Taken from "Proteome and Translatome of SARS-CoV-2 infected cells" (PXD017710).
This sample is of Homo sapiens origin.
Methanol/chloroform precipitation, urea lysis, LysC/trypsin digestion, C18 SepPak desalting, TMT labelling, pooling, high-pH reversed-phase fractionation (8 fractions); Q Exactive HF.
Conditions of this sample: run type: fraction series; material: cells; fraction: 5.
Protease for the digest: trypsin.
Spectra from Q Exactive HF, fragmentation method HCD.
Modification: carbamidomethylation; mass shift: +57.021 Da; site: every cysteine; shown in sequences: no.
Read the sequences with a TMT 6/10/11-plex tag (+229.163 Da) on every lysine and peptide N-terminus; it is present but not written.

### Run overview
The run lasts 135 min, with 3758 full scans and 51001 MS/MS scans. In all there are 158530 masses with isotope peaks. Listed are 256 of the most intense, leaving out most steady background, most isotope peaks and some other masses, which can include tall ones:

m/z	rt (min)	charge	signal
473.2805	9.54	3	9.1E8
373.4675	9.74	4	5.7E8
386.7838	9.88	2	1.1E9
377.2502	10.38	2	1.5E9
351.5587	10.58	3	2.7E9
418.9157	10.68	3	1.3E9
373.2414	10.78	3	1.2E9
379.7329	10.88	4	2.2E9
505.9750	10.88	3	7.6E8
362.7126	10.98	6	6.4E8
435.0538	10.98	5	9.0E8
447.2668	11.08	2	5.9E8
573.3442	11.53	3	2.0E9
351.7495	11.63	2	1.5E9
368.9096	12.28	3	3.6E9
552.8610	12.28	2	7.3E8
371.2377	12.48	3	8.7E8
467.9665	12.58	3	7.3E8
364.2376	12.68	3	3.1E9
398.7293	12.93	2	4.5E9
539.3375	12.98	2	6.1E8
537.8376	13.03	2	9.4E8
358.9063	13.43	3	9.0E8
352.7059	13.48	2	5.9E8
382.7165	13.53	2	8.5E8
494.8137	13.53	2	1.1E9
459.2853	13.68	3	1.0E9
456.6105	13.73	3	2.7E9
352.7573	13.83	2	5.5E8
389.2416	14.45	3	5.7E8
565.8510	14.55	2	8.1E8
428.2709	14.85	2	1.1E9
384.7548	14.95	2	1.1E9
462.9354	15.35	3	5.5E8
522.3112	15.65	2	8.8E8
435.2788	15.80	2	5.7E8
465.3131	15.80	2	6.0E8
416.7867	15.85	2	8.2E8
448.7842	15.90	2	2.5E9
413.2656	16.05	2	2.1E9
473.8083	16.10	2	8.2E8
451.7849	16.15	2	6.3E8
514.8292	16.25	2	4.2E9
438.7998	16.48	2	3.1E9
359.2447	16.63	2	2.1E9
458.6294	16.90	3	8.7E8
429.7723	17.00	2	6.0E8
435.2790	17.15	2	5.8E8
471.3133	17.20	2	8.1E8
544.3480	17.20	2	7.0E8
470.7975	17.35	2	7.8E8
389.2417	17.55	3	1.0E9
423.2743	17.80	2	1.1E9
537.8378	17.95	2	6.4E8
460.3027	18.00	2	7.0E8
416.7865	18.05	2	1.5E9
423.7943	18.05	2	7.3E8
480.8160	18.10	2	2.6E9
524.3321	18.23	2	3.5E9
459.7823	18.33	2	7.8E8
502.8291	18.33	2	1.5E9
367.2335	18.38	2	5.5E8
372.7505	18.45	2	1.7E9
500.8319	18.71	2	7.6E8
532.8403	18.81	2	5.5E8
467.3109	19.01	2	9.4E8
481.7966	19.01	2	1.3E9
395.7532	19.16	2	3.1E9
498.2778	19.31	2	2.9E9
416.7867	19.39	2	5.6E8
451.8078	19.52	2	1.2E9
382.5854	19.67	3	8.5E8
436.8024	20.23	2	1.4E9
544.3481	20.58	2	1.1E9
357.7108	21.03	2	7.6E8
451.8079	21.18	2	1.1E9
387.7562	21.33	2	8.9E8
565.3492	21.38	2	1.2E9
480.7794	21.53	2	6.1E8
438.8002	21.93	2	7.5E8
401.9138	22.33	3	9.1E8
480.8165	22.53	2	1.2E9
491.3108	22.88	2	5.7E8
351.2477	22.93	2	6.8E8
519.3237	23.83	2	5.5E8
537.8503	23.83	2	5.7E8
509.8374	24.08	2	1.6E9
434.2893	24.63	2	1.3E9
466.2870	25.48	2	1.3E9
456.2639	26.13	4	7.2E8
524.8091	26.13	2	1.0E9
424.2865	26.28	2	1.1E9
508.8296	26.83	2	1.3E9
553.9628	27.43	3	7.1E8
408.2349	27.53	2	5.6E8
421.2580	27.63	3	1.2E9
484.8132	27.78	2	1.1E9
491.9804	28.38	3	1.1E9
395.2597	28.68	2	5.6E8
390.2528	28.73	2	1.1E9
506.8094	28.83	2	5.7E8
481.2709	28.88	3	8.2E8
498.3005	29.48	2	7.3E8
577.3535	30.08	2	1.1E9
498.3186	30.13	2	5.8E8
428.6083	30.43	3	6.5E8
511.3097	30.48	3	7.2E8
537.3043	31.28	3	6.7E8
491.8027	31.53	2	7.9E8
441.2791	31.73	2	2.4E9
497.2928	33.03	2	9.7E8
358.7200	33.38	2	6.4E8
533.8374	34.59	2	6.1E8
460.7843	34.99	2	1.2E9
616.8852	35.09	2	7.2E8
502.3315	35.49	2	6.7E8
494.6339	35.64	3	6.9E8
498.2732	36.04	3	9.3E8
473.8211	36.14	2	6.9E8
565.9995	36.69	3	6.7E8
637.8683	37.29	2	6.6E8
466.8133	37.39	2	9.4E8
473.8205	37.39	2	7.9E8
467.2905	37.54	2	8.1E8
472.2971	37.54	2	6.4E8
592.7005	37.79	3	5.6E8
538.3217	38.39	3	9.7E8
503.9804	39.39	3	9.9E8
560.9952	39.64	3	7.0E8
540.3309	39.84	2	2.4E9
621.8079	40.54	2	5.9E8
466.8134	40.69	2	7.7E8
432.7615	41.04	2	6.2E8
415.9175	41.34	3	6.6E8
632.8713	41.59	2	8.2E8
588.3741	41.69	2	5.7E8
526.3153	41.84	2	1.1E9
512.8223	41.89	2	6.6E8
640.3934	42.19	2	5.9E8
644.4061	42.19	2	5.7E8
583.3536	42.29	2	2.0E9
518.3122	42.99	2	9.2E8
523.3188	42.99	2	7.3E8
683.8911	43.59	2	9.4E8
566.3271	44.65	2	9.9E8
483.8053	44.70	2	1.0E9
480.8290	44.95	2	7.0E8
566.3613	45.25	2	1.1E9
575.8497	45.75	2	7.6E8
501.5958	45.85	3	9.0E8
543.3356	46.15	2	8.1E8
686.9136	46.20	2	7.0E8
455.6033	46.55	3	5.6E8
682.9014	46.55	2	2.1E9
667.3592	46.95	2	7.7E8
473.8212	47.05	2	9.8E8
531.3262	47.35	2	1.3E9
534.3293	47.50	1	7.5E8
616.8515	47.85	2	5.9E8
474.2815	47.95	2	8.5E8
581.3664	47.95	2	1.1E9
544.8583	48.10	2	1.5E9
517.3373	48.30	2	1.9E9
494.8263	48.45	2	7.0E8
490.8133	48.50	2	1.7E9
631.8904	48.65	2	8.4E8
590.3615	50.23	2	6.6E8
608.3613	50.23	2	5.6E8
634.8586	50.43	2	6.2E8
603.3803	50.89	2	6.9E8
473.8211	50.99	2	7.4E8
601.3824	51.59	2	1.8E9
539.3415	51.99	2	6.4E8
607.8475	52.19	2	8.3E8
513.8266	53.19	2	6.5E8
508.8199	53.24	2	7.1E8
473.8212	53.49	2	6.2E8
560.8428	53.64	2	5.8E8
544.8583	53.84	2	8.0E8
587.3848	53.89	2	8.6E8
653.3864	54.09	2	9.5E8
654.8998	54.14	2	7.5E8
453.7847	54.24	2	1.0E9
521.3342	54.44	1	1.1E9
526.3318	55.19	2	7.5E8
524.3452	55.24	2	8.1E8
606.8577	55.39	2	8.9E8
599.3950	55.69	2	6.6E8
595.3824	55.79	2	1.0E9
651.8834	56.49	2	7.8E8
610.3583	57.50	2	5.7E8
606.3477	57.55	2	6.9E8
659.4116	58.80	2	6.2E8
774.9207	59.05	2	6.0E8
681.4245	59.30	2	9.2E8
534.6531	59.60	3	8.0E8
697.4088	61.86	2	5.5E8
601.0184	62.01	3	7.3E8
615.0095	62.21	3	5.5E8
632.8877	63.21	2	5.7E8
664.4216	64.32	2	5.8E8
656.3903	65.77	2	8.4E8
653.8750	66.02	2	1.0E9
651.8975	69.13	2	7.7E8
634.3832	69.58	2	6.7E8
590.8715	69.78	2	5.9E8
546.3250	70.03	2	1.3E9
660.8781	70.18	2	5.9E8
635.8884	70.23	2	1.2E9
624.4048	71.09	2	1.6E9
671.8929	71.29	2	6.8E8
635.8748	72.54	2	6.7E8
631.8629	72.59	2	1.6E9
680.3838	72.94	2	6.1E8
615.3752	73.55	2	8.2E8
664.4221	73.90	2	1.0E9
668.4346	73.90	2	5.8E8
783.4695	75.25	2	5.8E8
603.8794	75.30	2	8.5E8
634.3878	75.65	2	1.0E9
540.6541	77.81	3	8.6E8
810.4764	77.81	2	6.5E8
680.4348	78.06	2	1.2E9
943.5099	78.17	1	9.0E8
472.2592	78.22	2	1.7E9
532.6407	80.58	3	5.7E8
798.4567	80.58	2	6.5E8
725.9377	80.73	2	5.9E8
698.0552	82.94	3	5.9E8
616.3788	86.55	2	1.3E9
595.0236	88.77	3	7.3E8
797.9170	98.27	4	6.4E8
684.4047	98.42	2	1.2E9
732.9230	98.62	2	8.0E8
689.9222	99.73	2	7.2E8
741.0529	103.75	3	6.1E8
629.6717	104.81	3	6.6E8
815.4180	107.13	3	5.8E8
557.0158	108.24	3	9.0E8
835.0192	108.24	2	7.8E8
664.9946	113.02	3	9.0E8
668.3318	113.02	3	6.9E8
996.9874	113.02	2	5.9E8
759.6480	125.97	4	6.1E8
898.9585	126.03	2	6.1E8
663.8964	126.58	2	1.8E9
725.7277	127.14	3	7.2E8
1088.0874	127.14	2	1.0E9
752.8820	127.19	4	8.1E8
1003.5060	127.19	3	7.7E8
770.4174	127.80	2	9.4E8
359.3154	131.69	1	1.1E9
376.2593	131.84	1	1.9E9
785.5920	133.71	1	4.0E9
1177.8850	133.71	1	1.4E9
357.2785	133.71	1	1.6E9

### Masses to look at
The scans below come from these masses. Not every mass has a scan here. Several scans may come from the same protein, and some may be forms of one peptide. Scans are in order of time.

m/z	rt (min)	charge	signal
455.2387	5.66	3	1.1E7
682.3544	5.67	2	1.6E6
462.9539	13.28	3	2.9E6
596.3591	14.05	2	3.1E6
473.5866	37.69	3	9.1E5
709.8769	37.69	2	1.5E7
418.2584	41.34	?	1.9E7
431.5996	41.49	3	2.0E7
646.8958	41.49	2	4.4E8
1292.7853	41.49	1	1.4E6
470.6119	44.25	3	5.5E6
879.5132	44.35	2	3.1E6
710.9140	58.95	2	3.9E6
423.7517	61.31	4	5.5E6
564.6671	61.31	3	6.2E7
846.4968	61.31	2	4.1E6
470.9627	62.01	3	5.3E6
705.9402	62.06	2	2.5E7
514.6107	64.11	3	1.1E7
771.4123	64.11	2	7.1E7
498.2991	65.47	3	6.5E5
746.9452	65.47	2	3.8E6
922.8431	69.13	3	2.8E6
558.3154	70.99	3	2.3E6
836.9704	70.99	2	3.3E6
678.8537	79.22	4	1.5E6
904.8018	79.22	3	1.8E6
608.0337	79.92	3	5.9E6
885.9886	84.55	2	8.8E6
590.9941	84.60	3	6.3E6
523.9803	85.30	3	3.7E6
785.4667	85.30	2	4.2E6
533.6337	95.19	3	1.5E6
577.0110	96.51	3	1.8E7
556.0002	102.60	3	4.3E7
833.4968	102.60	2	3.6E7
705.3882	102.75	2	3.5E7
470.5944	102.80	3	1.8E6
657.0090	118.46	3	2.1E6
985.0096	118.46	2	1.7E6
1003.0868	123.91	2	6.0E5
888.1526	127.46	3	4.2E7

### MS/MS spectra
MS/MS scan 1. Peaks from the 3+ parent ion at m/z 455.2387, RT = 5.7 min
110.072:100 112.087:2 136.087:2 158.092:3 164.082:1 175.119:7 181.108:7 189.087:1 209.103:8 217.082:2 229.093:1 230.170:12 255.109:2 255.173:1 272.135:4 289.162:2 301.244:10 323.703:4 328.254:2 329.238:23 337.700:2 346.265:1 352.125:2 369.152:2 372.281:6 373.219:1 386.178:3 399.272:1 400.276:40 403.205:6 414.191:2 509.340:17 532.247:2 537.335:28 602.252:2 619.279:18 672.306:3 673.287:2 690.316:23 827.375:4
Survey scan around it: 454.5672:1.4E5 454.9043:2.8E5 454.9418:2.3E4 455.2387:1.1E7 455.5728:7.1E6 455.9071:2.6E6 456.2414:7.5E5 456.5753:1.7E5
Assignment: VAHHASENNR
How sure: near certain
From: Adenosine kinase (ADK, P55263)
Ions assigned: 110.072 (imm. H) | 112.087 (imm. R-NH3) | 158.092 (y1-NH3) | 175.119 (y1) | 181.108 (int. AH-CO) | 189.087 (int. SE-CO) | 209.103 (int. AH) | 217.082 (int. SE) | 229.093 (int. NN) | 230.170 (whole tag) | 272.135 (y2-NH3) | 289.162 (y2) | 301.244 (a1) | 329.238 (b1) | 337.700 (b4(2+)) | 372.281 (a2) | 373.219 (b5(2+)) | 386.178 (y3-NH3) | 400.276 (b2) | 403.205 (y3) | 414.191 (y7(2+)) | 509.340 (a3) | 532.247 (y4) | 537.335 (b3) | 602.252 (y5-NH3) | 619.279 (y5) | 672.306 (y6-H2O) | 673.287 (y6-NH3) | 690.316 (y6) | 827.375 (y7)

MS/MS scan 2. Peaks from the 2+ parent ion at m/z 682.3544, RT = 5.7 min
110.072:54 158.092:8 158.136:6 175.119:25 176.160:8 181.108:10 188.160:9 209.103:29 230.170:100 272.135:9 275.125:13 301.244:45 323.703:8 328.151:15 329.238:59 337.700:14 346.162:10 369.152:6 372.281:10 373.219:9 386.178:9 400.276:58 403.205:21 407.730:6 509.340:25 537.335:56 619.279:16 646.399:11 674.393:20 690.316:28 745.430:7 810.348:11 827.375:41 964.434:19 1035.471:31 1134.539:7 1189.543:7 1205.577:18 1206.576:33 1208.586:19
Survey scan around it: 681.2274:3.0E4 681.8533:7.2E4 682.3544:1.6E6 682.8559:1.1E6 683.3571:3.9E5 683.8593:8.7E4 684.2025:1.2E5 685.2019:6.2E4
The same neutral mass as scan 1, in a different charge state and at about the same time. Recurring here: that scan's b2, b3, b5(2+), y1, y3, y5, y6 and y7.
Assignment: VAHHASENNR
How sure: near certain
From: Adenosine kinase (ADK, P55263)
Ions assigned: 110.072 (imm. H) | 158.092 (y1-NH3) | 175.119 (y1) | 181.108 (int. AH-CO) | 209.103 (int. AH) | 230.170 (whole tag) | 272.135 (y2-NH3) | 275.125 (int. HH) | 301.244 (a1) | 329.238 (b1) | 346.162 (int. AHH) | 372.281 (a2) | 373.219 (b5(2+)) | 386.178 (y3-NH3) | 400.276 (b2) | 403.205 (y3) | 407.730 (b6-H2O(2+)) | 509.340 (a3) | 537.335 (b3) | 619.279 (y5) | 646.399 (a4) | 674.393 (b4) | 690.316 (y6) | 745.430 (b5) | 810.348 (y7-NH3) | 827.375 (y7) | 964.434 (y8) | 1035.471 (y9)

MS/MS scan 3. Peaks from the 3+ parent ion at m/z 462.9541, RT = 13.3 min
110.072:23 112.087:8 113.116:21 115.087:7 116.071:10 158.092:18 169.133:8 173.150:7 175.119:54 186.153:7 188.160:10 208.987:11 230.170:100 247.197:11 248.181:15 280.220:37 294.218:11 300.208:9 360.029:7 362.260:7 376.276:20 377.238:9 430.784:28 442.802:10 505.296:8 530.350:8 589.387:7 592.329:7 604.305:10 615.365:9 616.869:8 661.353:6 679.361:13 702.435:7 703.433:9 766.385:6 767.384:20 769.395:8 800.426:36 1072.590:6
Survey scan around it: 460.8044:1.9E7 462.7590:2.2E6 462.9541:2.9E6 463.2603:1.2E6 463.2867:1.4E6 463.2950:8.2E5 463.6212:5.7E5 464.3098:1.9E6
Assignment: KPVTAQER
How sure: near certain
From: Mitogen-activated protein kinase 7 (MAPK7, Q13164)
Ions assigned: 112.087 (imm. R-NH3) | 158.092 (y1-NH3) | 175.119 (y1) | 230.170 (whole tag) | 294.218 (b1(2+)) | 442.802 (b4(2+)) | 604.305 (y5) | 800.426 (y7)

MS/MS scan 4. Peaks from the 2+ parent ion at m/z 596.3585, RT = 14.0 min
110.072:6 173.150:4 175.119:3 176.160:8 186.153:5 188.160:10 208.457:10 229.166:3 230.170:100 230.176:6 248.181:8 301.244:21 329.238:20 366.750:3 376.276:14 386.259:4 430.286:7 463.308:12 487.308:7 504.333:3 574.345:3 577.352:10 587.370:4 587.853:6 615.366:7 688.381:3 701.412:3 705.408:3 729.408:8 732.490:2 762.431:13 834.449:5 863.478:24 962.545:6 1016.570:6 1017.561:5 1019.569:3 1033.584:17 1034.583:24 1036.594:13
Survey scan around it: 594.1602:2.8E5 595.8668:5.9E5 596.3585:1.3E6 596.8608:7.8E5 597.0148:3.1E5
Assignment: VTGQNSK
How sure: near certain
From: Probable ATP-dependent RNA helicase DDX52 (DDX52, Q9Y2R4)
Ions assigned: 230.170 (whole tag) | 301.244 (a1) | 329.238 (b1) | 376.276 (y1) | 430.286 (b2) | 463.308 (y2) | 487.308 (b3) | 577.352 (y3) | 587.370 (a4) | 615.366 (b4) | 688.381 (y4-NH3) | 701.412 (a5) | 705.408 (y4) | 729.408 (b5) | 762.431 (y5) | 863.478 (y6)

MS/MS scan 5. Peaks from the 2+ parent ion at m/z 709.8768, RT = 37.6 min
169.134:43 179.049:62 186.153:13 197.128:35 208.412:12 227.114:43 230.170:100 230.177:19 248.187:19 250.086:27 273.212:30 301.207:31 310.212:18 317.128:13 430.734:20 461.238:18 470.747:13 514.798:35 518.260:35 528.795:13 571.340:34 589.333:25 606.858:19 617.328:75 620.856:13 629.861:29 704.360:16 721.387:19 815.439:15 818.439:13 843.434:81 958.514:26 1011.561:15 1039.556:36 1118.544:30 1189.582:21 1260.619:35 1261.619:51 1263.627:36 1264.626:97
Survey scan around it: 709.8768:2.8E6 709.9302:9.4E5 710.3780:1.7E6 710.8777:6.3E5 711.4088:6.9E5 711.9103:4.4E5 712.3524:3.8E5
Assignment: ACGVSRPVIAC
How sure: near certain
From: NHP2-like protein 1 (SNU13, P55769)
Ions assigned: 169.134 (int. PV-CO) | 179.049 (y1) | 197.128 (int. PV) | 230.170 (whole tag) | 250.086 (y2) | 273.212 (a1) | 301.207 (b1) | 310.212 (int. PVI) | 317.128 (int. CGV) | 430.734 (b6(2+)) | 461.238 (b2) | 470.747 (b7-NH3(2+)) | 518.260 (b3) | 528.795 (b8(2+)) | 589.333 (a4) | 617.328 (b4) | 620.856 (b10(2+)) | 704.360 (b5) | 843.434 (b6-NH3) | 958.514 (y9) | 1039.556 (b8-NH3) | 1118.544 (y10)

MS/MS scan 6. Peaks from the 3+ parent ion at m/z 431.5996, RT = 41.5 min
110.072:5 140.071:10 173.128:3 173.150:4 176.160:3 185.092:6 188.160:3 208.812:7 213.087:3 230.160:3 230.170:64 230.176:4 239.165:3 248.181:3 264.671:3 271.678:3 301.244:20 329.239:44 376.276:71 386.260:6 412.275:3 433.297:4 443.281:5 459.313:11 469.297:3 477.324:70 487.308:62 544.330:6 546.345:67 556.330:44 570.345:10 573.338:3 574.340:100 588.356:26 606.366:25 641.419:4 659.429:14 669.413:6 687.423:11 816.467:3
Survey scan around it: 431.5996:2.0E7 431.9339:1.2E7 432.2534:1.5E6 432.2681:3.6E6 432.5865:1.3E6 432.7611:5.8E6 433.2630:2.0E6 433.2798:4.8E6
Assignment: VTGSLETK
How sure: near certain
From: Non-selective voltage-gated ion channel VDAC1 (VDAC1, P21796)
Ions assigned: 230.160 (y2-H2O(2+)) | 230.170 (whole tag) | 239.165 (y2(2+)) | 301.244 (a1) | 329.239 (b1) | 376.276 (y1) | 412.275 (b2-H2O) | 459.313 (a3) | 469.297 (b3-H2O) | 477.324 (y2) | 487.308 (b3) | 546.345 (a4) | 556.330 (b4-H2O) | 574.340 (b4) | 588.356 (y3-H2O) | 606.366 (y3) | 659.429 (a5) | 669.413 (b5-H2O) | 687.423 (b5) | 816.467 (b6)

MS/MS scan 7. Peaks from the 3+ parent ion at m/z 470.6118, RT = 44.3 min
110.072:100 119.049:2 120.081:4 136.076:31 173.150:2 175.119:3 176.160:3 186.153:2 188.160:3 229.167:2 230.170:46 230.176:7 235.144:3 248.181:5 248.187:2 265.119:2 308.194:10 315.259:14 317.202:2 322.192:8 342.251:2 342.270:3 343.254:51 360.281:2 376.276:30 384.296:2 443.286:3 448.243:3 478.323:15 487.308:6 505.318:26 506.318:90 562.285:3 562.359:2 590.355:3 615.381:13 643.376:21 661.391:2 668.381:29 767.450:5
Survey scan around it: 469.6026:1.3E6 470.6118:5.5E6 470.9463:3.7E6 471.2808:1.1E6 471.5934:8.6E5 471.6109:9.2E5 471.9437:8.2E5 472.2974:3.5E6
Assignment: LYHVYEK
How sure: near certain
From: Villin-like protein (VILL, O15195)
Ions assigned: 110.072 (imm. H) | 136.076 (imm. Y) | 230.170 (whole tag) | 315.259 (a1) | 322.192 (b3(2+)) | 343.254 (b1) | 376.276 (y1) | 478.323 (a2) | 487.308 (y2-H2O) | 505.318 (y2) | 506.318 (b2) | 615.381 (a3) | 643.376 (b3) | 668.381 (y3) | 767.450 (y4)

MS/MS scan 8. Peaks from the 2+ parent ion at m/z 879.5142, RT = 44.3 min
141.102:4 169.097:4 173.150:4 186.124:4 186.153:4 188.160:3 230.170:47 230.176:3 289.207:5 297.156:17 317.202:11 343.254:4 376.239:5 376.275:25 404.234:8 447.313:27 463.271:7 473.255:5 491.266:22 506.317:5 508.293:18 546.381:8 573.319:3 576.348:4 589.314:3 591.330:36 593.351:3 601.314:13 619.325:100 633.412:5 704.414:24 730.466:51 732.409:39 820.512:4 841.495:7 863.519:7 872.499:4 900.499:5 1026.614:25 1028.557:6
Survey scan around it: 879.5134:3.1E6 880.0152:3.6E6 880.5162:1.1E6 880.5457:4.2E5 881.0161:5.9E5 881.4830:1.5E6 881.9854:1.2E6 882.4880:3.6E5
Assignment: SSSQIPAQPSVAK
How sure: near certain
From: Protein PRRC2C (PRRC2C, Q9Y520)
Ions assigned: 141.102 (int. PA-CO) | 169.097 (int. PA) | 230.170 (whole tag) | 289.207 (a1) | 297.156 (int. PAQ) | 317.202 (b1) | 376.239 (a2) | 376.275 (y1) | 404.234 (b2) | 447.313 (y2) | 463.271 (a3) | 473.255 (b3-H2O) | 491.266 (b3) | 546.381 (y3) | 591.330 (a4) | 601.314 (b4-H2O) | 619.325 (b4) | 633.412 (y4) | 704.414 (a5) | 730.466 (y5) | 732.409 (b5) | 841.495 (y6-NH3) | 872.499 (a7) | 900.499 (b7) | 1026.614 (y8) | 1028.557 (b8)

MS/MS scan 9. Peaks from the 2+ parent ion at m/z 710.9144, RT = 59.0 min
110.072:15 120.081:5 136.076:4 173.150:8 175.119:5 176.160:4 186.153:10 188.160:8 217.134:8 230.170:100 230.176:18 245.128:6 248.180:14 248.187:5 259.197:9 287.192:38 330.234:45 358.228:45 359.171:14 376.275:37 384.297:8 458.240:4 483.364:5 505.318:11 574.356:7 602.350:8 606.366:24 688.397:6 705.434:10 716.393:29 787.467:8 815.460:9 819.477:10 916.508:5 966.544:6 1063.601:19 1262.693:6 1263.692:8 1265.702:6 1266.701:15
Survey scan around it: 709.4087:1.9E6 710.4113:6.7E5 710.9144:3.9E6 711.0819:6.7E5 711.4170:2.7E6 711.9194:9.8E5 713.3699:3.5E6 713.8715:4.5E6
Assignment: GAPFNVTEK
How sure: near certain
From: Probable RNA-binding protein 19 (RBM19, Q9Y4C8)
Ions assigned: 120.081 (imm. F) | 217.134 (int. PF-CO) | 230.170 (whole tag) | 245.128 (int. PF) | 259.197 (a1) | 287.192 (b1) | 330.234 (a2) | 358.228 (b2) | 359.171 (int. PFN) | 376.275 (y1) | 458.240 (int. PFNV) | 505.318 (y2) | 574.356 (a4) | 602.350 (b4) | 606.366 (y3) | 688.397 (a5) | 705.434 (y4) | 716.393 (b5) | 787.467 (a6) | 815.460 (b6) | 819.477 (y5) | 916.508 (b7) | 966.544 (y6) | 1063.601 (y7)

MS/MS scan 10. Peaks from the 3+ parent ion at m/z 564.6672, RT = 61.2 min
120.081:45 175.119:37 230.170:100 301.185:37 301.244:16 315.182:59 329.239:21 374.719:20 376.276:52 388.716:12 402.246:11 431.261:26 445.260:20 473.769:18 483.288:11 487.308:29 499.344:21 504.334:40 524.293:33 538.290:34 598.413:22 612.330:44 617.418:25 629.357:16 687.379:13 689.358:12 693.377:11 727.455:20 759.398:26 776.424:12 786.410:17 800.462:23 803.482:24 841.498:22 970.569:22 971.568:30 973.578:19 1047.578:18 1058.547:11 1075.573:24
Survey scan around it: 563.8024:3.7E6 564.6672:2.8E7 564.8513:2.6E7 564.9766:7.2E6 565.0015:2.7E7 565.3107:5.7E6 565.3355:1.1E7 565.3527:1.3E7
Assignment: RNEFLGELQK
How sure: near certain
From: Septin-11 (SEPTIN11, Q9NVA2) (or a close relative)
Ions assigned: 120.081 (imm. F) | 230.170 (whole tag) | 315.182 (b3(2+)) | 376.276 (y1) | 388.716 (b4(2+)) | 402.246 (y5(2+)) | 445.260 (b5(2+)) | 473.769 (b6(2+)) | 483.288 (b2-NH3) | 487.308 (y2-NH3) | 504.334 (y2) | 538.290 (b7(2+)) | 612.330 (b3-NH3) | 617.418 (y3) | 629.357 (b3) | 759.398 (b4-NH3) | 776.424 (b4) | 803.482 (y5) | 1047.578 (a7) | 1058.547 (b7-NH3) | 1075.573 (b7)

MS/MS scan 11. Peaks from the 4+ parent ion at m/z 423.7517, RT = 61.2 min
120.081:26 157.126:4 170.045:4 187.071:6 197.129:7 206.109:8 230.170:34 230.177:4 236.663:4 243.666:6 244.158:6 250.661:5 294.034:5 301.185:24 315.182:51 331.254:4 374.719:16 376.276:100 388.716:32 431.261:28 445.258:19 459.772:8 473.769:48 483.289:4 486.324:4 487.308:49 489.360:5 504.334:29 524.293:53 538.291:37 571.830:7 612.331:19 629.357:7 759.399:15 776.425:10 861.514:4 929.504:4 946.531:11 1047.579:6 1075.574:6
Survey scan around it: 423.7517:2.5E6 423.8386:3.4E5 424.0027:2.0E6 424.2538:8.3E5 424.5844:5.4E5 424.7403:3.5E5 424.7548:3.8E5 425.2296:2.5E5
The same neutral mass as scan 10, in a different charge state and at about the same time. Shared peaks include scan 10's b4, b4(2+), b5(2+), b6(2+), b7, b7(2+), y1 and y2.
Assignment: RNEFLGELQK
How sure: near certain
From: Septin-11 (SEPTIN11, Q9NVA2) (or a close relative)
Ions assigned: 120.081 (imm. F) | 187.071 (int. GE) | 230.170 (whole tag) | 244.158 (y2-NH3(2+)) | 250.661 (b2(2+)) | 315.182 (b3(2+)) | 376.276 (y1) | 388.716 (b4(2+)) | 445.258 (b5(2+)) | 473.769 (b6(2+)) | 483.289 (b2-NH3) | 486.324 (y2-H2O) | 487.308 (y2-NH3) | 504.334 (y2) | 538.291 (b7(2+)) | 612.331 (b3-NH3) | 629.357 (b3) | 759.399 (b4-NH3) | 776.425 (b4) | 929.504 (b6-NH3) | 946.531 (b6) | 1047.579 (a7) | 1075.574 (b7)

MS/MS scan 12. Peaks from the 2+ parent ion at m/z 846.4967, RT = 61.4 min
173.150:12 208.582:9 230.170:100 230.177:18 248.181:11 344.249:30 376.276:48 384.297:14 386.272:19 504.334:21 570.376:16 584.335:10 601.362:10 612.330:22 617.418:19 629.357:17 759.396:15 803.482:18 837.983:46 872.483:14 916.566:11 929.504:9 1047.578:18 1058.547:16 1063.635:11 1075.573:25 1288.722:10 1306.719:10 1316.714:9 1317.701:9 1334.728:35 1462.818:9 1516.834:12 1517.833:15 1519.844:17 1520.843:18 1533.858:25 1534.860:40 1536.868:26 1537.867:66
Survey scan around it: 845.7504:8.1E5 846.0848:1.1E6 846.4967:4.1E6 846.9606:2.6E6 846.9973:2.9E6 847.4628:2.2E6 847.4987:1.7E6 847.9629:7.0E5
The same neutral mass as scan 10, at another charge and at about the same time. Shared peaks include that scan's b3, b7, y1, y2, y3 and y5.
Assignment: RNEFLGELQK
How sure: near certain
From: Septin-11 (SEPTIN11, Q9NVA2) (or a close relative)
Ions assigned: 230.170 (whole tag) | 376.276 (y1) | 386.272 (b1) | 504.334 (y2) | 601.362 (a3) | 612.330 (b3-NH3) | 617.418 (y3) | 629.357 (b3) | 759.396 (b4-NH3) | 803.482 (y5) | 837.983 (precursor-NH3(2+)) | 872.483 (b5-NH3) | 916.566 (y6) | 929.504 (b6-NH3) | 1047.578 (a7) | 1058.547 (b7-NH3) | 1063.635 (y7) | 1075.573 (b7) | 1288.722 (a9) | 1306.719 (y9) | 1316.714 (b9)

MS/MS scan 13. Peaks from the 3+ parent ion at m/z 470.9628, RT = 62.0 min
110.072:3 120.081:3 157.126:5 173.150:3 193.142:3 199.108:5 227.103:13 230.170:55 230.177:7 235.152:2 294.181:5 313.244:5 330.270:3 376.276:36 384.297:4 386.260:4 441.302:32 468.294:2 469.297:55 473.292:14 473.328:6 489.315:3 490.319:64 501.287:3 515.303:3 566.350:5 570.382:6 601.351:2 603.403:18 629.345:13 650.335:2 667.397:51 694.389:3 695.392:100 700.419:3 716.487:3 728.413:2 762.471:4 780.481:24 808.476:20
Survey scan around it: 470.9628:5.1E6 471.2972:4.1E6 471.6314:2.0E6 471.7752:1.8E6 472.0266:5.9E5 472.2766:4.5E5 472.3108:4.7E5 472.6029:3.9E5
Assignment: VGENVLPPK
How sure: very likely
From: Protein PRRC2C (PRRC2C, Q9Y520)
Ions assigned: 230.170 (whole tag) | 376.276 (y1) | 386.260 (b2) | 473.328 (y2) | 515.303 (b3) | 570.382 (y3) | 601.351 (a4) | 629.345 (b4) | 700.419 (a5) | 728.413 (b5)

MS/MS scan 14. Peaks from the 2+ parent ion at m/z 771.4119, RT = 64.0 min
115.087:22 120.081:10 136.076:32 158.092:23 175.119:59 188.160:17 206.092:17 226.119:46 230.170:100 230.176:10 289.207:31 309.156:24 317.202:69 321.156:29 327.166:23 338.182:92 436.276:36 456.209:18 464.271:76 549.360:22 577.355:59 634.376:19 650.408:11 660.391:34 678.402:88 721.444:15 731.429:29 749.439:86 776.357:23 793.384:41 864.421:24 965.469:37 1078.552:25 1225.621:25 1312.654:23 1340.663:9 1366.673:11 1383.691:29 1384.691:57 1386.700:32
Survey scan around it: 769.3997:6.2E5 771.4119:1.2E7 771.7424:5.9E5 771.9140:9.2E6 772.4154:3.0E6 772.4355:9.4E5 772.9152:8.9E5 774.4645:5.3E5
Assignment: SFLTAPQTEYR
How sure: near certain
From: UDP-glucuronosyltransferase 1A6 (UGT1A6, P19224)
Ions assigned: 120.081 (imm. F) | 136.076 (imm. Y) | 158.092 (y1-NH3) | 175.119 (y1) | 226.119 (int. PQ) | 230.170 (whole tag) | 289.207 (a1) | 309.156 (int. PQT-H2O) | 317.202 (b1) | 321.156 (y2-NH3) | 327.166 (int. PQT) | 338.182 (y2) | 436.276 (a2) | 456.209 (int. PQTE) | 464.271 (b2) | 549.360 (a3) | 577.355 (b3) | 650.408 (a4) | 660.391 (b4-H2O) | 678.402 (b4) | 721.444 (a5) | 731.429 (b5-H2O) | 749.439 (b5) | 776.357 (y6-NH3) | 793.384 (y6) | 864.421 (y7) | 965.469 (y8) | 1078.552 (y9) | 1225.621 (y10)

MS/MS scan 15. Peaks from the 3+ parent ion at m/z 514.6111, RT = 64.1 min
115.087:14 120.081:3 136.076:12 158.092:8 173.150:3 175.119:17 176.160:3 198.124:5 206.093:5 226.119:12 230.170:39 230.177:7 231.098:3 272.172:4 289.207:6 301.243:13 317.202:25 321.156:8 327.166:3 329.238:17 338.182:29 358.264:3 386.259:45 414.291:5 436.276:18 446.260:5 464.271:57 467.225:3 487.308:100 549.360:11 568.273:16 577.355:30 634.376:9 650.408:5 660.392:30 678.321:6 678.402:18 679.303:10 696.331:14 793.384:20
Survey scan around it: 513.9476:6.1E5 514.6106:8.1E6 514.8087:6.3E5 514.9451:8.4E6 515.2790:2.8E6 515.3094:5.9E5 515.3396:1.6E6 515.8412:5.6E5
Same neutral mass as scan 14, in a different charge state and at about the same time. Recurring here: scan 14's b1, b2, b3, b4, y1, y2 and y6.
Assignment: SFLTAPQTEYR
How sure: near certain
From: UDP-glucuronosyltransferase 1A6 (UGT1A6, P19224)
Ions assigned: 120.081 (imm. F) | 136.076 (imm. Y) | 158.092 (y1-NH3) | 175.119 (y1) | 198.124 (int. PQ-CO) | 226.119 (int. PQ) | 230.170 (whole tag) | 231.098 (int. TE) | 289.207 (a1) | 317.202 (b1) | 321.156 (y2-NH3) | 327.166 (int. PQT) | 338.182 (y2) | 436.276 (a2) | 446.260 (b2-H2O) | 464.271 (b2) | 467.225 (y3) | 549.360 (a3) | 568.273 (y4) | 577.355 (b3) | 650.408 (a4) | 660.392 (b4-H2O) | 678.321 (y5-H2O) | 678.402 (b4) | 679.303 (y5-NH3) | 696.331 (y5) | 793.384 (y6)

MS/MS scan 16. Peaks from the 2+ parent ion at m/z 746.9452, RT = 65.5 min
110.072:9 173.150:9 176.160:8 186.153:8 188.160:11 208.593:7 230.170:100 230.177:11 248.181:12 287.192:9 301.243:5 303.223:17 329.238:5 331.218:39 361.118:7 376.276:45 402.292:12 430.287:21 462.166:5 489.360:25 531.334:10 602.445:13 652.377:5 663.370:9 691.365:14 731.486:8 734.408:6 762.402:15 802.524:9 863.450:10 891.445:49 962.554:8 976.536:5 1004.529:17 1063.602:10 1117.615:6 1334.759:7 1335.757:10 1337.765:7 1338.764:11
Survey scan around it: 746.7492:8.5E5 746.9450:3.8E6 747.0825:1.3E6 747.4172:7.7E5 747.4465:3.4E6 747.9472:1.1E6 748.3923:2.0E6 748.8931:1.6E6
Assignment: TVTCAEILK
How sure: near certain
From: Ribonuclease P protein subunit p25 (RPP25, Q9BUL9)
Ions assigned: 230.170 (whole tag) | 303.223 (a1) | 331.218 (b1) | 361.118 (int. CAE) | 376.276 (y1) | 402.292 (a2) | 430.287 (b2) | 462.166 (int. TCAE) | 489.360 (y2) | 531.334 (b3) | 602.445 (y3) | 663.370 (a4) | 691.365 (b4) | 731.486 (y4) | 734.408 (a5) | 762.402 (b5) | 802.524 (y5) | 863.450 (a6) | 891.445 (b6) | 962.554 (y6) | 976.536 (a7) | 1004.529 (b7) | 1063.602 (y7) | 1117.615 (b8)

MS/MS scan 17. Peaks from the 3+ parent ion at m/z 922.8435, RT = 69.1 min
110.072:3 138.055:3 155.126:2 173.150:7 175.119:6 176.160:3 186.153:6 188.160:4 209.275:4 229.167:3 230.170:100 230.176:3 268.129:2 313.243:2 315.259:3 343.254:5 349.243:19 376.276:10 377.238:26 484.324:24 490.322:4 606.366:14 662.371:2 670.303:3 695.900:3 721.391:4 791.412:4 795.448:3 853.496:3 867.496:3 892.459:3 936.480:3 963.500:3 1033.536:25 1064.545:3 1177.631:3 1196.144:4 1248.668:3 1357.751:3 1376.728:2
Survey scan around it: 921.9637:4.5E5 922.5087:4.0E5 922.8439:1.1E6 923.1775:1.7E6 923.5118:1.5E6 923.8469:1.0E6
Assignment: FPSTETATLAQKPSQDTEK
How sure: near certain
From: Protein PRRC2C (PRRC2C, Q9Y520)
Ions assigned: 230.170 (whole tag) | 349.243 (a1) | 376.276 (y1) | 377.238 (b1) | 606.366 (y3) | 662.371 (b4) | 695.900 (y8(2+)) | 721.391 (y4) | 791.412 (b5) | 795.448 (y10(2+)) | 867.496 (b12(2+)) | 892.459 (b6) | 936.480 (y6) | 963.500 (b7) | 1033.536 (y7) | 1064.545 (b8) | 1177.631 (b9) | 1248.668 (b10) | 1376.728 (b11)

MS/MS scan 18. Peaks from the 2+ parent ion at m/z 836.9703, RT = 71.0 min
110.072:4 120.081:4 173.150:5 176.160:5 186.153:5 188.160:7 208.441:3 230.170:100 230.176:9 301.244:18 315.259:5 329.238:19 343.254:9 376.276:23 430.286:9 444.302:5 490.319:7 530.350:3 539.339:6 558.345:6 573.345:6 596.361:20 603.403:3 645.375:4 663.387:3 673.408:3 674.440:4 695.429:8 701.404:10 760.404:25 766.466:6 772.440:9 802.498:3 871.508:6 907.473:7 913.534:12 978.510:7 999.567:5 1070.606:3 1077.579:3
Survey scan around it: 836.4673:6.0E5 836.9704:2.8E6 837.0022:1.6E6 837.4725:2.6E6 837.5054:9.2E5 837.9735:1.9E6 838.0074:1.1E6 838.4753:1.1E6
Assignment: VTQSN(+0.98)FAVGYK
How sure: near certain
From: Non-selective voltage-gated ion channel VDAC1 (VDAC1, P21796)
Ions assigned: 120.081 (imm. F) | 230.170 (whole tag) | 301.244 (a1) | 329.238 (b1) | 376.276 (y1) | 430.286 (b2) | 530.350 (a3) | 539.339 (y2) | 558.345 (b3) | 596.361 (y3) | 645.375 (b4) | 695.429 (y4) | 760.404 (b5) | 766.466 (y5) | 907.473 (b6) | 913.534 (y6) | 978.510 (b7) | 1077.579 (b8)

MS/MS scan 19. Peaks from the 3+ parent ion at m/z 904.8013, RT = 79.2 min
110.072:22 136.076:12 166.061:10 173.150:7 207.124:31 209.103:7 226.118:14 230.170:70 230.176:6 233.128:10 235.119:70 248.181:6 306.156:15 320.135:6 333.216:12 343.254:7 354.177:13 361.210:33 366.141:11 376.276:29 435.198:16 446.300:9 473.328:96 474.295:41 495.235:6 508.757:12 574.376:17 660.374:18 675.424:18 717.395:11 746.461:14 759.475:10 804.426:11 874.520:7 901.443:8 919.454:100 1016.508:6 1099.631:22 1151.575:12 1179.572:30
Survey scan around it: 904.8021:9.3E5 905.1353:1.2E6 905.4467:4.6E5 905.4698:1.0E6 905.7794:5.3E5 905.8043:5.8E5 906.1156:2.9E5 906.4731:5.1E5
Assignment: MLWGSDPYPHAEPQQATTPK
How sure: near certain
From: Protein PRRC2C (PRRC2C, Q9Y520)
Ions assigned: 110.072 (imm. H) | 136.076 (imm. Y) | 207.124 (int. PH-CO) | 209.103 (int. HA) | 226.118 (int. PQ) | 230.170 (whole tag) | 235.119 (int. PH) | 306.156 (int. PHA) | 333.216 (a1) | 354.177 (int. PQQ) | 361.210 (b1) | 376.276 (y1) | 435.198 (int. PHAE) | 446.300 (a2) | 473.328 (y2) | 474.295 (b2) | 495.235 (int. PYPH) | 574.376 (y3) | 660.374 (b3) | 675.424 (y4) | 717.395 (b4) | 746.461 (y5) | 804.426 (b5) | 874.520 (y6) | 901.443 (b6-H2O) | 919.454 (b6) | 1016.508 (b7) | 1099.631 (y8) | 1151.575 (a8) | 1179.572 (b8)

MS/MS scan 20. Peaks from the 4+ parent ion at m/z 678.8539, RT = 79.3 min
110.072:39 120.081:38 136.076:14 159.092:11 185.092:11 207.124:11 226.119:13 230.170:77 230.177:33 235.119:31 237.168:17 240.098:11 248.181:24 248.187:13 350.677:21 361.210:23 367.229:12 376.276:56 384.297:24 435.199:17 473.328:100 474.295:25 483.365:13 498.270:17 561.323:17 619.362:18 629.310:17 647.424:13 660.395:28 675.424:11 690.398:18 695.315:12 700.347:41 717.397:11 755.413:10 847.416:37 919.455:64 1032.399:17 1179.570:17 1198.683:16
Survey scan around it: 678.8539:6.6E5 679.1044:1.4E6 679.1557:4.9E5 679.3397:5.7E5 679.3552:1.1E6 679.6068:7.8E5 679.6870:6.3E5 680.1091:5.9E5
The same neutral mass as scan 19, in a different charge state and at about the same time. Shared peaks include scan 19's b1, b2, b4, b6, b8, y1, y2 and y4.
Assignment: MLWGSDPYPHAEPQQATTPK
How sure: very likely
From: Protein PRRC2C (PRRC2C, Q9Y520)
Ions assigned: 110.072 (imm. H) | 136.076 (imm. Y) | 159.092 (imm. W) | 230.170 (whole tag) | 237.168 (y2(2+)) | 361.210 (b1) | 376.276 (y1) | 435.199 (int. PHAE) | 473.328 (y2) | 474.295 (b2) | 675.424 (y4) | 695.315 (int. PYPHAE) | 717.397 (b4) | 919.455 (b6) | 1179.570 (b8)

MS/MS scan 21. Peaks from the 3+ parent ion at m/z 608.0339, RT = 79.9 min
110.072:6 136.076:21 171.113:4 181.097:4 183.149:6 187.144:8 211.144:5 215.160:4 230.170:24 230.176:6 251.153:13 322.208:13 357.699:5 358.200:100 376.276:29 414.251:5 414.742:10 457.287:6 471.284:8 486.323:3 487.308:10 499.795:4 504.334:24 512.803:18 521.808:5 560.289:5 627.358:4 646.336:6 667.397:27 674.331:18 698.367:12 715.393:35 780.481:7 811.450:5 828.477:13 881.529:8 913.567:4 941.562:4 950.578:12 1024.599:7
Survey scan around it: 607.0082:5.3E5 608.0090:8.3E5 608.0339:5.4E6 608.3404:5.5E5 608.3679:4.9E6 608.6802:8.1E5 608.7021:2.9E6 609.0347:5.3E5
Assignment: RDVDIITLYQK
How sure: near certain
From: UDP-glucuronosyltransferase 1A6 (UGT1A6, P19224)
Ions assigned: 136.076 (imm. Y) | 230.170 (whole tag) | 251.153 (b2(2+)) | 358.200 (b4(2+)) | 376.276 (y1) | 414.742 (b5(2+)) | 471.284 (b6(2+)) | 486.323 (y2-H2O) | 487.308 (y2-NH3) | 504.334 (y2) | 512.803 (b7-H2O(2+)) | 521.808 (b7(2+)) | 667.397 (y3) | 698.367 (b4-NH3) | 715.393 (b4) | 780.481 (y4) | 811.450 (b5-NH3) | 828.477 (b5) | 881.529 (y5) | 913.567 (a6) | 941.562 (b6) | 1024.599 (b7-H2O)

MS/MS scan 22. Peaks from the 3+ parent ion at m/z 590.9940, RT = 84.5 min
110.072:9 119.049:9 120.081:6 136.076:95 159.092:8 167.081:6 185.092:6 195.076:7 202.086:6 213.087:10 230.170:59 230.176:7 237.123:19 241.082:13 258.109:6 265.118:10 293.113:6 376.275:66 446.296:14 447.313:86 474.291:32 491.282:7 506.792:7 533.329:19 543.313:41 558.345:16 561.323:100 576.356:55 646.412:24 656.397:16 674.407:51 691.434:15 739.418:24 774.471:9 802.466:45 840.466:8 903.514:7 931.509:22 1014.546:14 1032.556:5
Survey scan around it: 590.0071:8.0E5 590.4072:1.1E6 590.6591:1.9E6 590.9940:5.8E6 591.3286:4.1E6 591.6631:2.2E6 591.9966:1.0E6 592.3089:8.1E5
Assignment: PFSLQETYEAK
How sure: near certain
From: Septin-11 (SEPTIN11, Q9NVA2) (or a close relative)
Ions assigned: 120.081 (imm. F) | 136.076 (imm. Y) | 230.170 (whole tag) | 237.123 (int. TY-CO) | 258.109 (int. QE) | 265.118 (int. TY) | 293.113 (int. YE) | 376.275 (y1) | 446.296 (a2) | 447.313 (y2) | 474.291 (b2) | 533.329 (a3) | 543.313 (b3-H2O) | 558.345 (y3-H2O) | 561.323 (b3) | 576.356 (y3) | 646.412 (a4) | 656.397 (b4-H2O) | 674.407 (b4) | 739.418 (y4) | 774.471 (a5) | 802.466 (b5) | 840.466 (y5) | 903.514 (a6) | 931.509 (b6) | 1014.546 (b7-H2O) | 1032.556 (b7)

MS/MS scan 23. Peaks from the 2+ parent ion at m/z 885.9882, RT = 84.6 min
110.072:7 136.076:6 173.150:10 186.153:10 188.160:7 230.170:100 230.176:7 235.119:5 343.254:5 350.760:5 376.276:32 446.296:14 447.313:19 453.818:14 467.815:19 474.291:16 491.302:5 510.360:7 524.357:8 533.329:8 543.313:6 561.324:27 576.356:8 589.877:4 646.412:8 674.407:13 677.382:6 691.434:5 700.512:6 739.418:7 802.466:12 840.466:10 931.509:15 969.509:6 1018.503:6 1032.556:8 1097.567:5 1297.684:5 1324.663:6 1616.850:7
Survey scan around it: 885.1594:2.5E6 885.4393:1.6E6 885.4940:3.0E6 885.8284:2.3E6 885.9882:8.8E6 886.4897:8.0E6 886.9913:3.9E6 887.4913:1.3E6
The same neutral mass as scan 22, at another charge and at about the same time. Shared peaks include scan 22's b5, b6, b7, y1, y2, y3, y4 and y5.
Assignment: PFSLQETYEAK
How sure: near certain
From: Septin-11 (SEPTIN11, Q9NVA2) (or a close relative)
Ions assigned: 136.076 (imm. Y) | 230.170 (whole tag) | 376.276 (y1) | 446.296 (a2) | 447.313 (y2) | 474.291 (b2) | 533.329 (a3) | 543.313 (b3-H2O) | 561.324 (b3) | 576.356 (y3) | 646.412 (a4) | 674.407 (b4) | 739.418 (y4) | 802.466 (b5) | 840.466 (y5) | 931.509 (b6) | 969.509 (y6) | 1032.556 (b7) | 1097.567 (y7) | 1297.684 (y9) | 1324.663 (b9)

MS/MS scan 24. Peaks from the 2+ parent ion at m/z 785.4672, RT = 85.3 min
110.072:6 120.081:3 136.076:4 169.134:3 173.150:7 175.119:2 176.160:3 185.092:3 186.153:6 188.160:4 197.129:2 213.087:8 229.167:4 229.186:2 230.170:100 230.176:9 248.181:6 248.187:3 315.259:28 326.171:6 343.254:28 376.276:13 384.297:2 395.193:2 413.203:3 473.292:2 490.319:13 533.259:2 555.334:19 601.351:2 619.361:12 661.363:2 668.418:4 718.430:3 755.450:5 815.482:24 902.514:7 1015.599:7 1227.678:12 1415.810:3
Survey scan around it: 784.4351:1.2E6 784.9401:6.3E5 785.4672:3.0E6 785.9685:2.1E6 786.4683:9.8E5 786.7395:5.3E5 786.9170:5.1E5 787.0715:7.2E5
Assignment: LPDLSPVENK
How sure: near certain
From: Protein PRRC2C (PRRC2C, Q9Y520)
Ions assigned: 169.134 (int. PV-CO) | 185.092 (int. SP) | 197.129 (int. PV) | 213.087 (int. PD) | 230.170 (whole tag) | 315.259 (a1) | 326.171 (int. PDL) | 343.254 (b1) | 376.276 (y1) | 413.203 (int. PDLS) | 473.292 (y2-NH3) | 490.319 (y2) | 555.334 (b3) | 601.351 (y3-H2O) | 619.361 (y3) | 668.418 (b4) | 718.430 (y4) | 755.450 (b5) | 815.482 (y5) | 902.514 (y6) | 1015.599 (y7) | 1227.678 (y9)

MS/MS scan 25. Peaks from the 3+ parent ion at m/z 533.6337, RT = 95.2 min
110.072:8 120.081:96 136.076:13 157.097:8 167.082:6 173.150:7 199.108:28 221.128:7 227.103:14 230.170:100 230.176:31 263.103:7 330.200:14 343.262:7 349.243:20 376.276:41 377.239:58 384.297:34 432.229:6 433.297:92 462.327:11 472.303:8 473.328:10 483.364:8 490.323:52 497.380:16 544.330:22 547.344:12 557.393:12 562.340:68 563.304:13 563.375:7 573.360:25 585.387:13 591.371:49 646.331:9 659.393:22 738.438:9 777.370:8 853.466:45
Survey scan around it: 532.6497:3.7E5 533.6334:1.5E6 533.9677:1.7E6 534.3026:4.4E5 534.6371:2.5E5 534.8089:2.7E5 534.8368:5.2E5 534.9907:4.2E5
Assignment: FLTFDSPEGK
How sure: near certain
From: Threonine--tRNA ligase, mitochondrial (TARS2, Q9BW92)
Ions assigned: 120.081 (imm. F) | 199.108 (int. PE-CO) | 227.103 (int. PE) | 230.170 (whole tag) | 263.103 (int. FD) | 330.200 (y4(2+)) | 349.243 (a1) | 376.276 (y1) | 377.239 (b1) | 433.297 (y2) | 462.327 (a2) | 490.323 (b2) | 544.330 (y3-H2O) | 562.340 (y3) | 563.375 (a3) | 573.360 (b3-H2O) | 591.371 (b3) | 659.393 (y4) | 738.438 (b4) | 853.466 (b5)

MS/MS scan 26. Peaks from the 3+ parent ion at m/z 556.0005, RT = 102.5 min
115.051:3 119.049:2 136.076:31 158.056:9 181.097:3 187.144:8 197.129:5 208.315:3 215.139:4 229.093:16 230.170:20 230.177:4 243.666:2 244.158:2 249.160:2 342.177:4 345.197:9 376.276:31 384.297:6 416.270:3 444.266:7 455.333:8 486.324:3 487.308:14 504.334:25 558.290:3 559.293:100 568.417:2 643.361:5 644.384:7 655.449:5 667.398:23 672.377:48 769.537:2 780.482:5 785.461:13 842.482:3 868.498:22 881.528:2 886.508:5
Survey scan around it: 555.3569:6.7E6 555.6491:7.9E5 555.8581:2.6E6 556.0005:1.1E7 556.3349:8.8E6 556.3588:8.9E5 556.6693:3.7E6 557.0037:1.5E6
Compared with scan 21, the neutral mass is about 156.10 Da lighter. Recurring here: that scan's y1, y2, y3, y4 and y5. Shifted by that mass: that scan's b4 to 559.293 (b3 here), b5 to 672.377 (b4 here), b6 to 785.461 (b5 here).
Assignment: DVDIITLYQK
How sure: near certain
From: UDP-glucuronosyltransferase 1A6 (UGT1A6, P19224)
Ions assigned: 136.076 (imm. Y) | 187.144 (int. IT-CO) | 197.129 (int. IT-H2O) | 215.139 (int. IT) | 230.170 (whole tag) | 244.158 (y2-NH3(2+)) | 345.197 (b1) | 376.276 (y1) | 416.270 (a2) | 444.266 (b2) | 486.324 (y2-H2O) | 487.308 (y2-NH3) | 504.334 (y2) | 559.293 (b3) | 644.384 (a4) | 667.398 (y3) | 672.377 (b4) | 780.482 (y4) | 785.461 (b5) | 868.498 (b6-H2O) | 881.528 (y5) | 886.508 (b6)

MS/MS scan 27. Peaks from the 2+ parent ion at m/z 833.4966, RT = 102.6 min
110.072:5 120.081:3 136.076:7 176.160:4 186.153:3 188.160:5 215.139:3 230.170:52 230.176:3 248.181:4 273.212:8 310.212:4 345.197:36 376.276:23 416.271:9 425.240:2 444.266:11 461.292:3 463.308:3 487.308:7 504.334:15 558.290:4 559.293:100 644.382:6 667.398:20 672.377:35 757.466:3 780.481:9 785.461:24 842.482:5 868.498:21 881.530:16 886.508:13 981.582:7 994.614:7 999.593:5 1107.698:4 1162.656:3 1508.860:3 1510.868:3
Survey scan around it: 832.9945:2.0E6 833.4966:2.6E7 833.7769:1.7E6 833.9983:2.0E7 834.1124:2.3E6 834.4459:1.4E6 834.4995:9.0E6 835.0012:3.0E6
The same neutral mass as scan 26, at another charge and at about the same time. Recurring here: scan 26's b4, b5, b6, y1, y2, y3, y4 and y5.
Assignment: DVDIITLYQK
How sure: near certain
From: UDP-glucuronosyltransferase 1A6 (UGT1A6, P19224)
Ions assigned: 136.076 (imm. Y) | 215.139 (int. IT) | 230.170 (whole tag) | 345.197 (b1) | 376.276 (y1) | 416.271 (a2) | 444.266 (b2) | 487.308 (y2-NH3) | 504.334 (y2) | 559.293 (b3) | 644.382 (a4) | 667.398 (y3) | 672.377 (b4) | 757.466 (a5) | 780.481 (y4) | 785.461 (b5) | 868.498 (b6-H2O) | 881.530 (y5) | 886.508 (b6) | 981.582 (b7-H2O) | 994.614 (y6) | 999.593 (b7) | 1107.698 (y7) | 1162.656 (b8)

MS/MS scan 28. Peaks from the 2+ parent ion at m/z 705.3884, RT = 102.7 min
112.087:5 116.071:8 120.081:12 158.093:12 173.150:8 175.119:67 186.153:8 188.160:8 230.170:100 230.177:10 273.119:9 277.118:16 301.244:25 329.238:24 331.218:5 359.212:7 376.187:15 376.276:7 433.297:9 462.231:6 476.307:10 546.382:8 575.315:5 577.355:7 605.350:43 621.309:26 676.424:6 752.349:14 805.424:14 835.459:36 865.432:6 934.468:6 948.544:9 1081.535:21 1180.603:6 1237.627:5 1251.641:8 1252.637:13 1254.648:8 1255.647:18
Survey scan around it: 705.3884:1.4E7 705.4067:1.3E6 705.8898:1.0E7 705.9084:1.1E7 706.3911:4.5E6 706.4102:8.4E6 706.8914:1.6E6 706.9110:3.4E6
Assignment: VFEVMLATDR
How sure: near certain
From: Protein-L-isoaspartate(D-aspartate) O-methyltransferase (PCMT1, P22061)
Ions assigned: 112.087 (imm. R-NH3) | 120.081 (imm. F) | 158.093 (y1-NH3) | 175.119 (y1) | 230.170 (whole tag) | 273.119 (y2-NH3) | 277.118 (int. FE) | 301.244 (a1) | 329.238 (b1) | 376.187 (int. FEV) | 462.231 (y4) | 476.307 (b2) | 575.315 (y5) | 577.355 (a3) | 605.350 (b3) | 805.424 (y7) | 835.459 (b5) | 934.468 (y8) | 948.544 (b6) | 1081.535 (y9)
Further peaks fit a co-eluting peptide: EFDMILGK, 2+, precursor 705.91. Ions: 376.276 (y1) | 433.297 (y2) | 546.382 (y3) | 621.309 (b3) | 752.349 (b4) | 865.432 (b5)

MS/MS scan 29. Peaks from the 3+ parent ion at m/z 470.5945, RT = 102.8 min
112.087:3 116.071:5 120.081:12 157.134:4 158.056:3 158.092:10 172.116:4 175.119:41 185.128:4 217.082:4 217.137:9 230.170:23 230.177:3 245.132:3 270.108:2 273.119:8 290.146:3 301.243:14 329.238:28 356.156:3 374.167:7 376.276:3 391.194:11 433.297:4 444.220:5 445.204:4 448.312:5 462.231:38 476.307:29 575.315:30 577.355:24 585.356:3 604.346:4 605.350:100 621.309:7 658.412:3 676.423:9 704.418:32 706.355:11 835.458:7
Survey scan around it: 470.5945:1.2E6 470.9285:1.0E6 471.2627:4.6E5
Same neutral mass as scan 28, in a different charge state and at about the same time. The peaks in common include that scan's b1, b2, b3, b5, y1, y4 and y5.
Assignment: VFEVMLATDR
How sure: near certain
From: Protein-L-isoaspartate(D-aspartate) O-methyltransferase (PCMT1, P22061)
Ions assigned: 112.087 (imm. R-NH3) | 120.081 (imm. F) | 157.134 (int. LA-CO) | 158.092 (y1-NH3) | 175.119 (y1) | 185.128 (int. LA) | 217.082 (int. TD) | 217.137 (int. ML-CO) | 230.170 (whole tag) | 245.132 (int. ML) | 273.119 (y2-NH3) | 290.146 (y2) | 301.243 (a1) | 329.238 (b1) | 374.167 (y3-NH3) | 391.194 (y3) | 444.220 (y4-H2O) | 445.204 (y4-NH3) | 448.312 (a2) | 462.231 (y4) | 476.307 (b2) | 575.315 (y5) | 577.355 (a3) | 605.350 (b3) | 676.423 (a4) | 704.418 (b4) | 706.355 (y6) | 835.458 (b5)

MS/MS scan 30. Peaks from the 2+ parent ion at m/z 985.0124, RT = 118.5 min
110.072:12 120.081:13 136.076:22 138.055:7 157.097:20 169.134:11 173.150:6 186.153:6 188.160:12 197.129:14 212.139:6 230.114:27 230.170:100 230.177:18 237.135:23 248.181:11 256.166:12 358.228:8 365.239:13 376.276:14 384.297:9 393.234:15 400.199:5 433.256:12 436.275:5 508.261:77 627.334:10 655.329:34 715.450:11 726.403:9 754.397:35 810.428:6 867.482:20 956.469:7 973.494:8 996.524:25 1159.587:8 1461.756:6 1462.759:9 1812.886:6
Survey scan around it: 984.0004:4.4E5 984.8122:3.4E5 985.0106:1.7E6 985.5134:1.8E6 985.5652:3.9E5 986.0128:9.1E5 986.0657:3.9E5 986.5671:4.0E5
Assignment: YDFVLEYPRPVMPN
How sure: near certain
From: UDP-glucuronosyltransferase 1A6 (UGT1A6, P19224)
Ions assigned: 120.081 (imm. F) | 136.076 (imm. Y) | 169.134 (int. PV-CO) | 197.129 (int. PV) | 230.114 (y2) | 230.170 (whole tag) | 365.239 (a1) | 393.234 (b1) | 508.261 (b2) | 627.334 (a3) | 655.329 (b3) | 726.403 (a4) | 754.397 (b4) | 810.428 (y7) | 867.482 (b5) | 956.469 (y8-NH3) | 973.494 (y8) | 996.524 (b6) | 1159.587 (b7) | 1461.756 (y12) | 1462.759 (y12+i)

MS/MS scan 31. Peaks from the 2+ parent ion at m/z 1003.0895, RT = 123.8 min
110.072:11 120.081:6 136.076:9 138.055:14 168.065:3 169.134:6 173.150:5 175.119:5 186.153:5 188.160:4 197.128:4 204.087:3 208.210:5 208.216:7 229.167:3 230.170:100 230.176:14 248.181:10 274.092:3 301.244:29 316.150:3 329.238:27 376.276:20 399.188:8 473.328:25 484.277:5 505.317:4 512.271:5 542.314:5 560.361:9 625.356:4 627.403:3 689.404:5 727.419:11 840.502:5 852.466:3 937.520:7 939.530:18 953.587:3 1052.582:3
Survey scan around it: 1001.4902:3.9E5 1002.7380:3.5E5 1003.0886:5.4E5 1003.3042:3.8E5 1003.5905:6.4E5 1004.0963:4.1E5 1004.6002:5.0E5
Assignment: VPVSDLLLSYESPK
How sure: near certain
From: Tubulin-specific chaperone E (TBCE, Q15813)
Ions assigned: 136.076 (imm. Y) | 230.170 (whole tag) | 301.244 (a1) | 316.150 (int. SDL) | 329.238 (b1) | 376.276 (y1) | 399.188 (int. PVSD) | 473.328 (y2) | 512.271 (int. PVSDL) | 560.361 (y3) | 625.356 (int. PVSDLL) | 689.404 (y4) | 727.419 (b5) | 840.502 (b6) | 852.466 (y5) | 953.587 (b7) | 1052.582 (y7)

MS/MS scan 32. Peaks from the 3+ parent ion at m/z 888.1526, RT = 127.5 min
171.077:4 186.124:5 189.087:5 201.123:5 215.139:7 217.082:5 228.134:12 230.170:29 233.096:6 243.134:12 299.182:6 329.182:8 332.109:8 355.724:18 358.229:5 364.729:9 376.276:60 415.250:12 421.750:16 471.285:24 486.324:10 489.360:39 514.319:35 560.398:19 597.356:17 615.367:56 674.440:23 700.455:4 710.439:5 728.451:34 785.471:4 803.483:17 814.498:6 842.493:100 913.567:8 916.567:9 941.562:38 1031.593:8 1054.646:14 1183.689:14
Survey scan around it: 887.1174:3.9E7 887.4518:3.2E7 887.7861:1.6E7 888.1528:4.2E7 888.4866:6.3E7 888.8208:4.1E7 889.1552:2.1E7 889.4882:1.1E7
Assignment: GAGVTLNVLEMTSEDLENALK
How sure: near certain
From: UDP-glucuronosyltransferase 1A6 (UGT1A6, P19224) (or a close relative)
Ions assigned: 171.077 (int. TS-H2O) | 189.087 (int. TS) | 201.123 (int. VT) | 215.139 (int. TL) | 217.082 (int. SE) | 228.134 (int. LN) | 230.170 (whole tag) | 233.096 (int. MT) | 243.134 (int. LE) | 329.182 (int. TLN) | 332.109 (int. SED) | 358.229 (b2) | 376.276 (y1) | 415.250 (b3) | 486.324 (a4) | 489.360 (y2) | 514.319 (b4) | 560.398 (y3) | 597.356 (b5-H2O) | 615.367 (b5) | 674.440 (y4) | 700.455 (a6) | 710.439 (b6-H2O) | 728.451 (b6) | 785.471 (y5-H2O) | 803.483 (y5) | 814.498 (a7) | 842.493 (b7) | 913.567 (a8) | 916.567 (y6) | 941.562 (b8) | 1031.593 (y7) | 1054.646 (b9) | 1183.689 (b10)

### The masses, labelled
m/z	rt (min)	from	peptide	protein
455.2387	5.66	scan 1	VAHHASENNR	ADK
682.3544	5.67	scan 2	VAHHASENNR	ADK
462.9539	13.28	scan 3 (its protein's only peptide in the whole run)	KPVTAQER	MAPK7 (rests on one peptide)
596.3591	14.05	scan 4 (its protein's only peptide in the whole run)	VTGQNSK	DDX52 (rests on one peptide)
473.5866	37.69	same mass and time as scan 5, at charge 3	ACGVSRPVIAC	SNU13
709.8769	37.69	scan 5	ACGVSRPVIAC	SNU13
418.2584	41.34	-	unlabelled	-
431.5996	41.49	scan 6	VTGSLETK	VDAC1
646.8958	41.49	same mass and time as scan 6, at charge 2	VTGSLETK	VDAC1
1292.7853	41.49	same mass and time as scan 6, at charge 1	VTGSLETK	VDAC1
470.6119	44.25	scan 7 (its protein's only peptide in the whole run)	LYHVYEK	VILL (rests on one peptide)
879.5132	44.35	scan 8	SSSQIPAQPSVAK	PRRC2C
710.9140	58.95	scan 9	GAPFNVTEK	RBM19
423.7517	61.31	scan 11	RNEFLGELQK	SEPTIN11 (or a close relative)
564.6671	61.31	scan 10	RNEFLGELQK	SEPTIN11 (or a close relative)
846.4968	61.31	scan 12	RNEFLGELQK	SEPTIN11 (or a close relative)
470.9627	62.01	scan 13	VGENVLPPK	PRRC2C
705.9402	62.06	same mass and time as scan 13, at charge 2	VGENVLPPK	PRRC2C
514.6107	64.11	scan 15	SFLTAPQTEYR	UGT1A6
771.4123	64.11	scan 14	SFLTAPQTEYR	UGT1A6
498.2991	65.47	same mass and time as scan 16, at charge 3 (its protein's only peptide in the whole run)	TVTCAEILK	RPP25 (rests on one peptide)
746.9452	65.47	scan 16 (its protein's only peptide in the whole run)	TVTCAEILK	RPP25 (rests on one peptide)
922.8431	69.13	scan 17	FPSTETATLAQKPSQDTEK	PRRC2C
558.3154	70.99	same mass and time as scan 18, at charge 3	VTQSN(+0.98)FAVGYK	VDAC1
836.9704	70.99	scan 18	VTQSN(+0.98)FAVGYK	VDAC1
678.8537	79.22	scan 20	MLWGSDPYPHAEPQQATTPK	PRRC2C
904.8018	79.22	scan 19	MLWGSDPYPHAEPQQATTPK	PRRC2C
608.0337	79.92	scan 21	RDVDIITLYQK	UGT1A6
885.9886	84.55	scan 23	PFSLQETYEAK	SEPTIN11 (or a close relative)
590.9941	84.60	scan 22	PFSLQETYEAK	SEPTIN11 (or a close relative)
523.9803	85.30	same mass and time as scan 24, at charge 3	LPDLSPVENK	PRRC2C
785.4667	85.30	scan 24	LPDLSPVENK	PRRC2C
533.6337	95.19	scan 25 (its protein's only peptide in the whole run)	FLTFDSPEGK	TARS2 (rests on one peptide)
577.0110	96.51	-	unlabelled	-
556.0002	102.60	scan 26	DVDIITLYQK	UGT1A6
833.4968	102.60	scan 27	DVDIITLYQK	UGT1A6
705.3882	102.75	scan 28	VFEVMLATDR	PCMT1
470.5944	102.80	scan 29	VFEVMLATDR	PCMT1
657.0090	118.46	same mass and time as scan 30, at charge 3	YDFVLEYPRPVMPN	UGT1A6
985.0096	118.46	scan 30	YDFVLEYPRPVMPN	UGT1A6
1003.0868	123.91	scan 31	VPVSDLLLSYESPK	TBCE
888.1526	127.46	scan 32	GAGVTLNVLEMTSEDLENALK	UGT1A6 (or a close relative)

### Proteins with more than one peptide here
- Scans 6 and 18: 2 peptides of Non-selective voltage-gated ion channel VDAC1 (VDAC1, P21796). These scans cover residues 54-61 and 164-174 of its 283 residues.
- Scans 8, 13, 17, 19, 20 and 24: 5 peptides of Protein PRRC2C (PRRC2C, Q9Y520). These scans cover residues 375-387, 805-824, 1087-1105, 1527-1535 and 2101-2110 of its 2896 residues.
- Scans 10, 11, 12, 22 and 23: 2 peptides of Septin-11 (SEPTIN11, Q9NVA2). These scans cover residues 316-336 of its 429 residues. Each could also come from a close relative.
- Scans 14, 15, 21, 26, 27, 30 and 32: 5 peptides of UDP-glucuronosyltransferase 1A6 (UGT1A6, P19224). These scans cover residues 103-113, 239-249, 257-270 and 407-427 of its 532 residues. 1 of the peptides could also come from a close relative.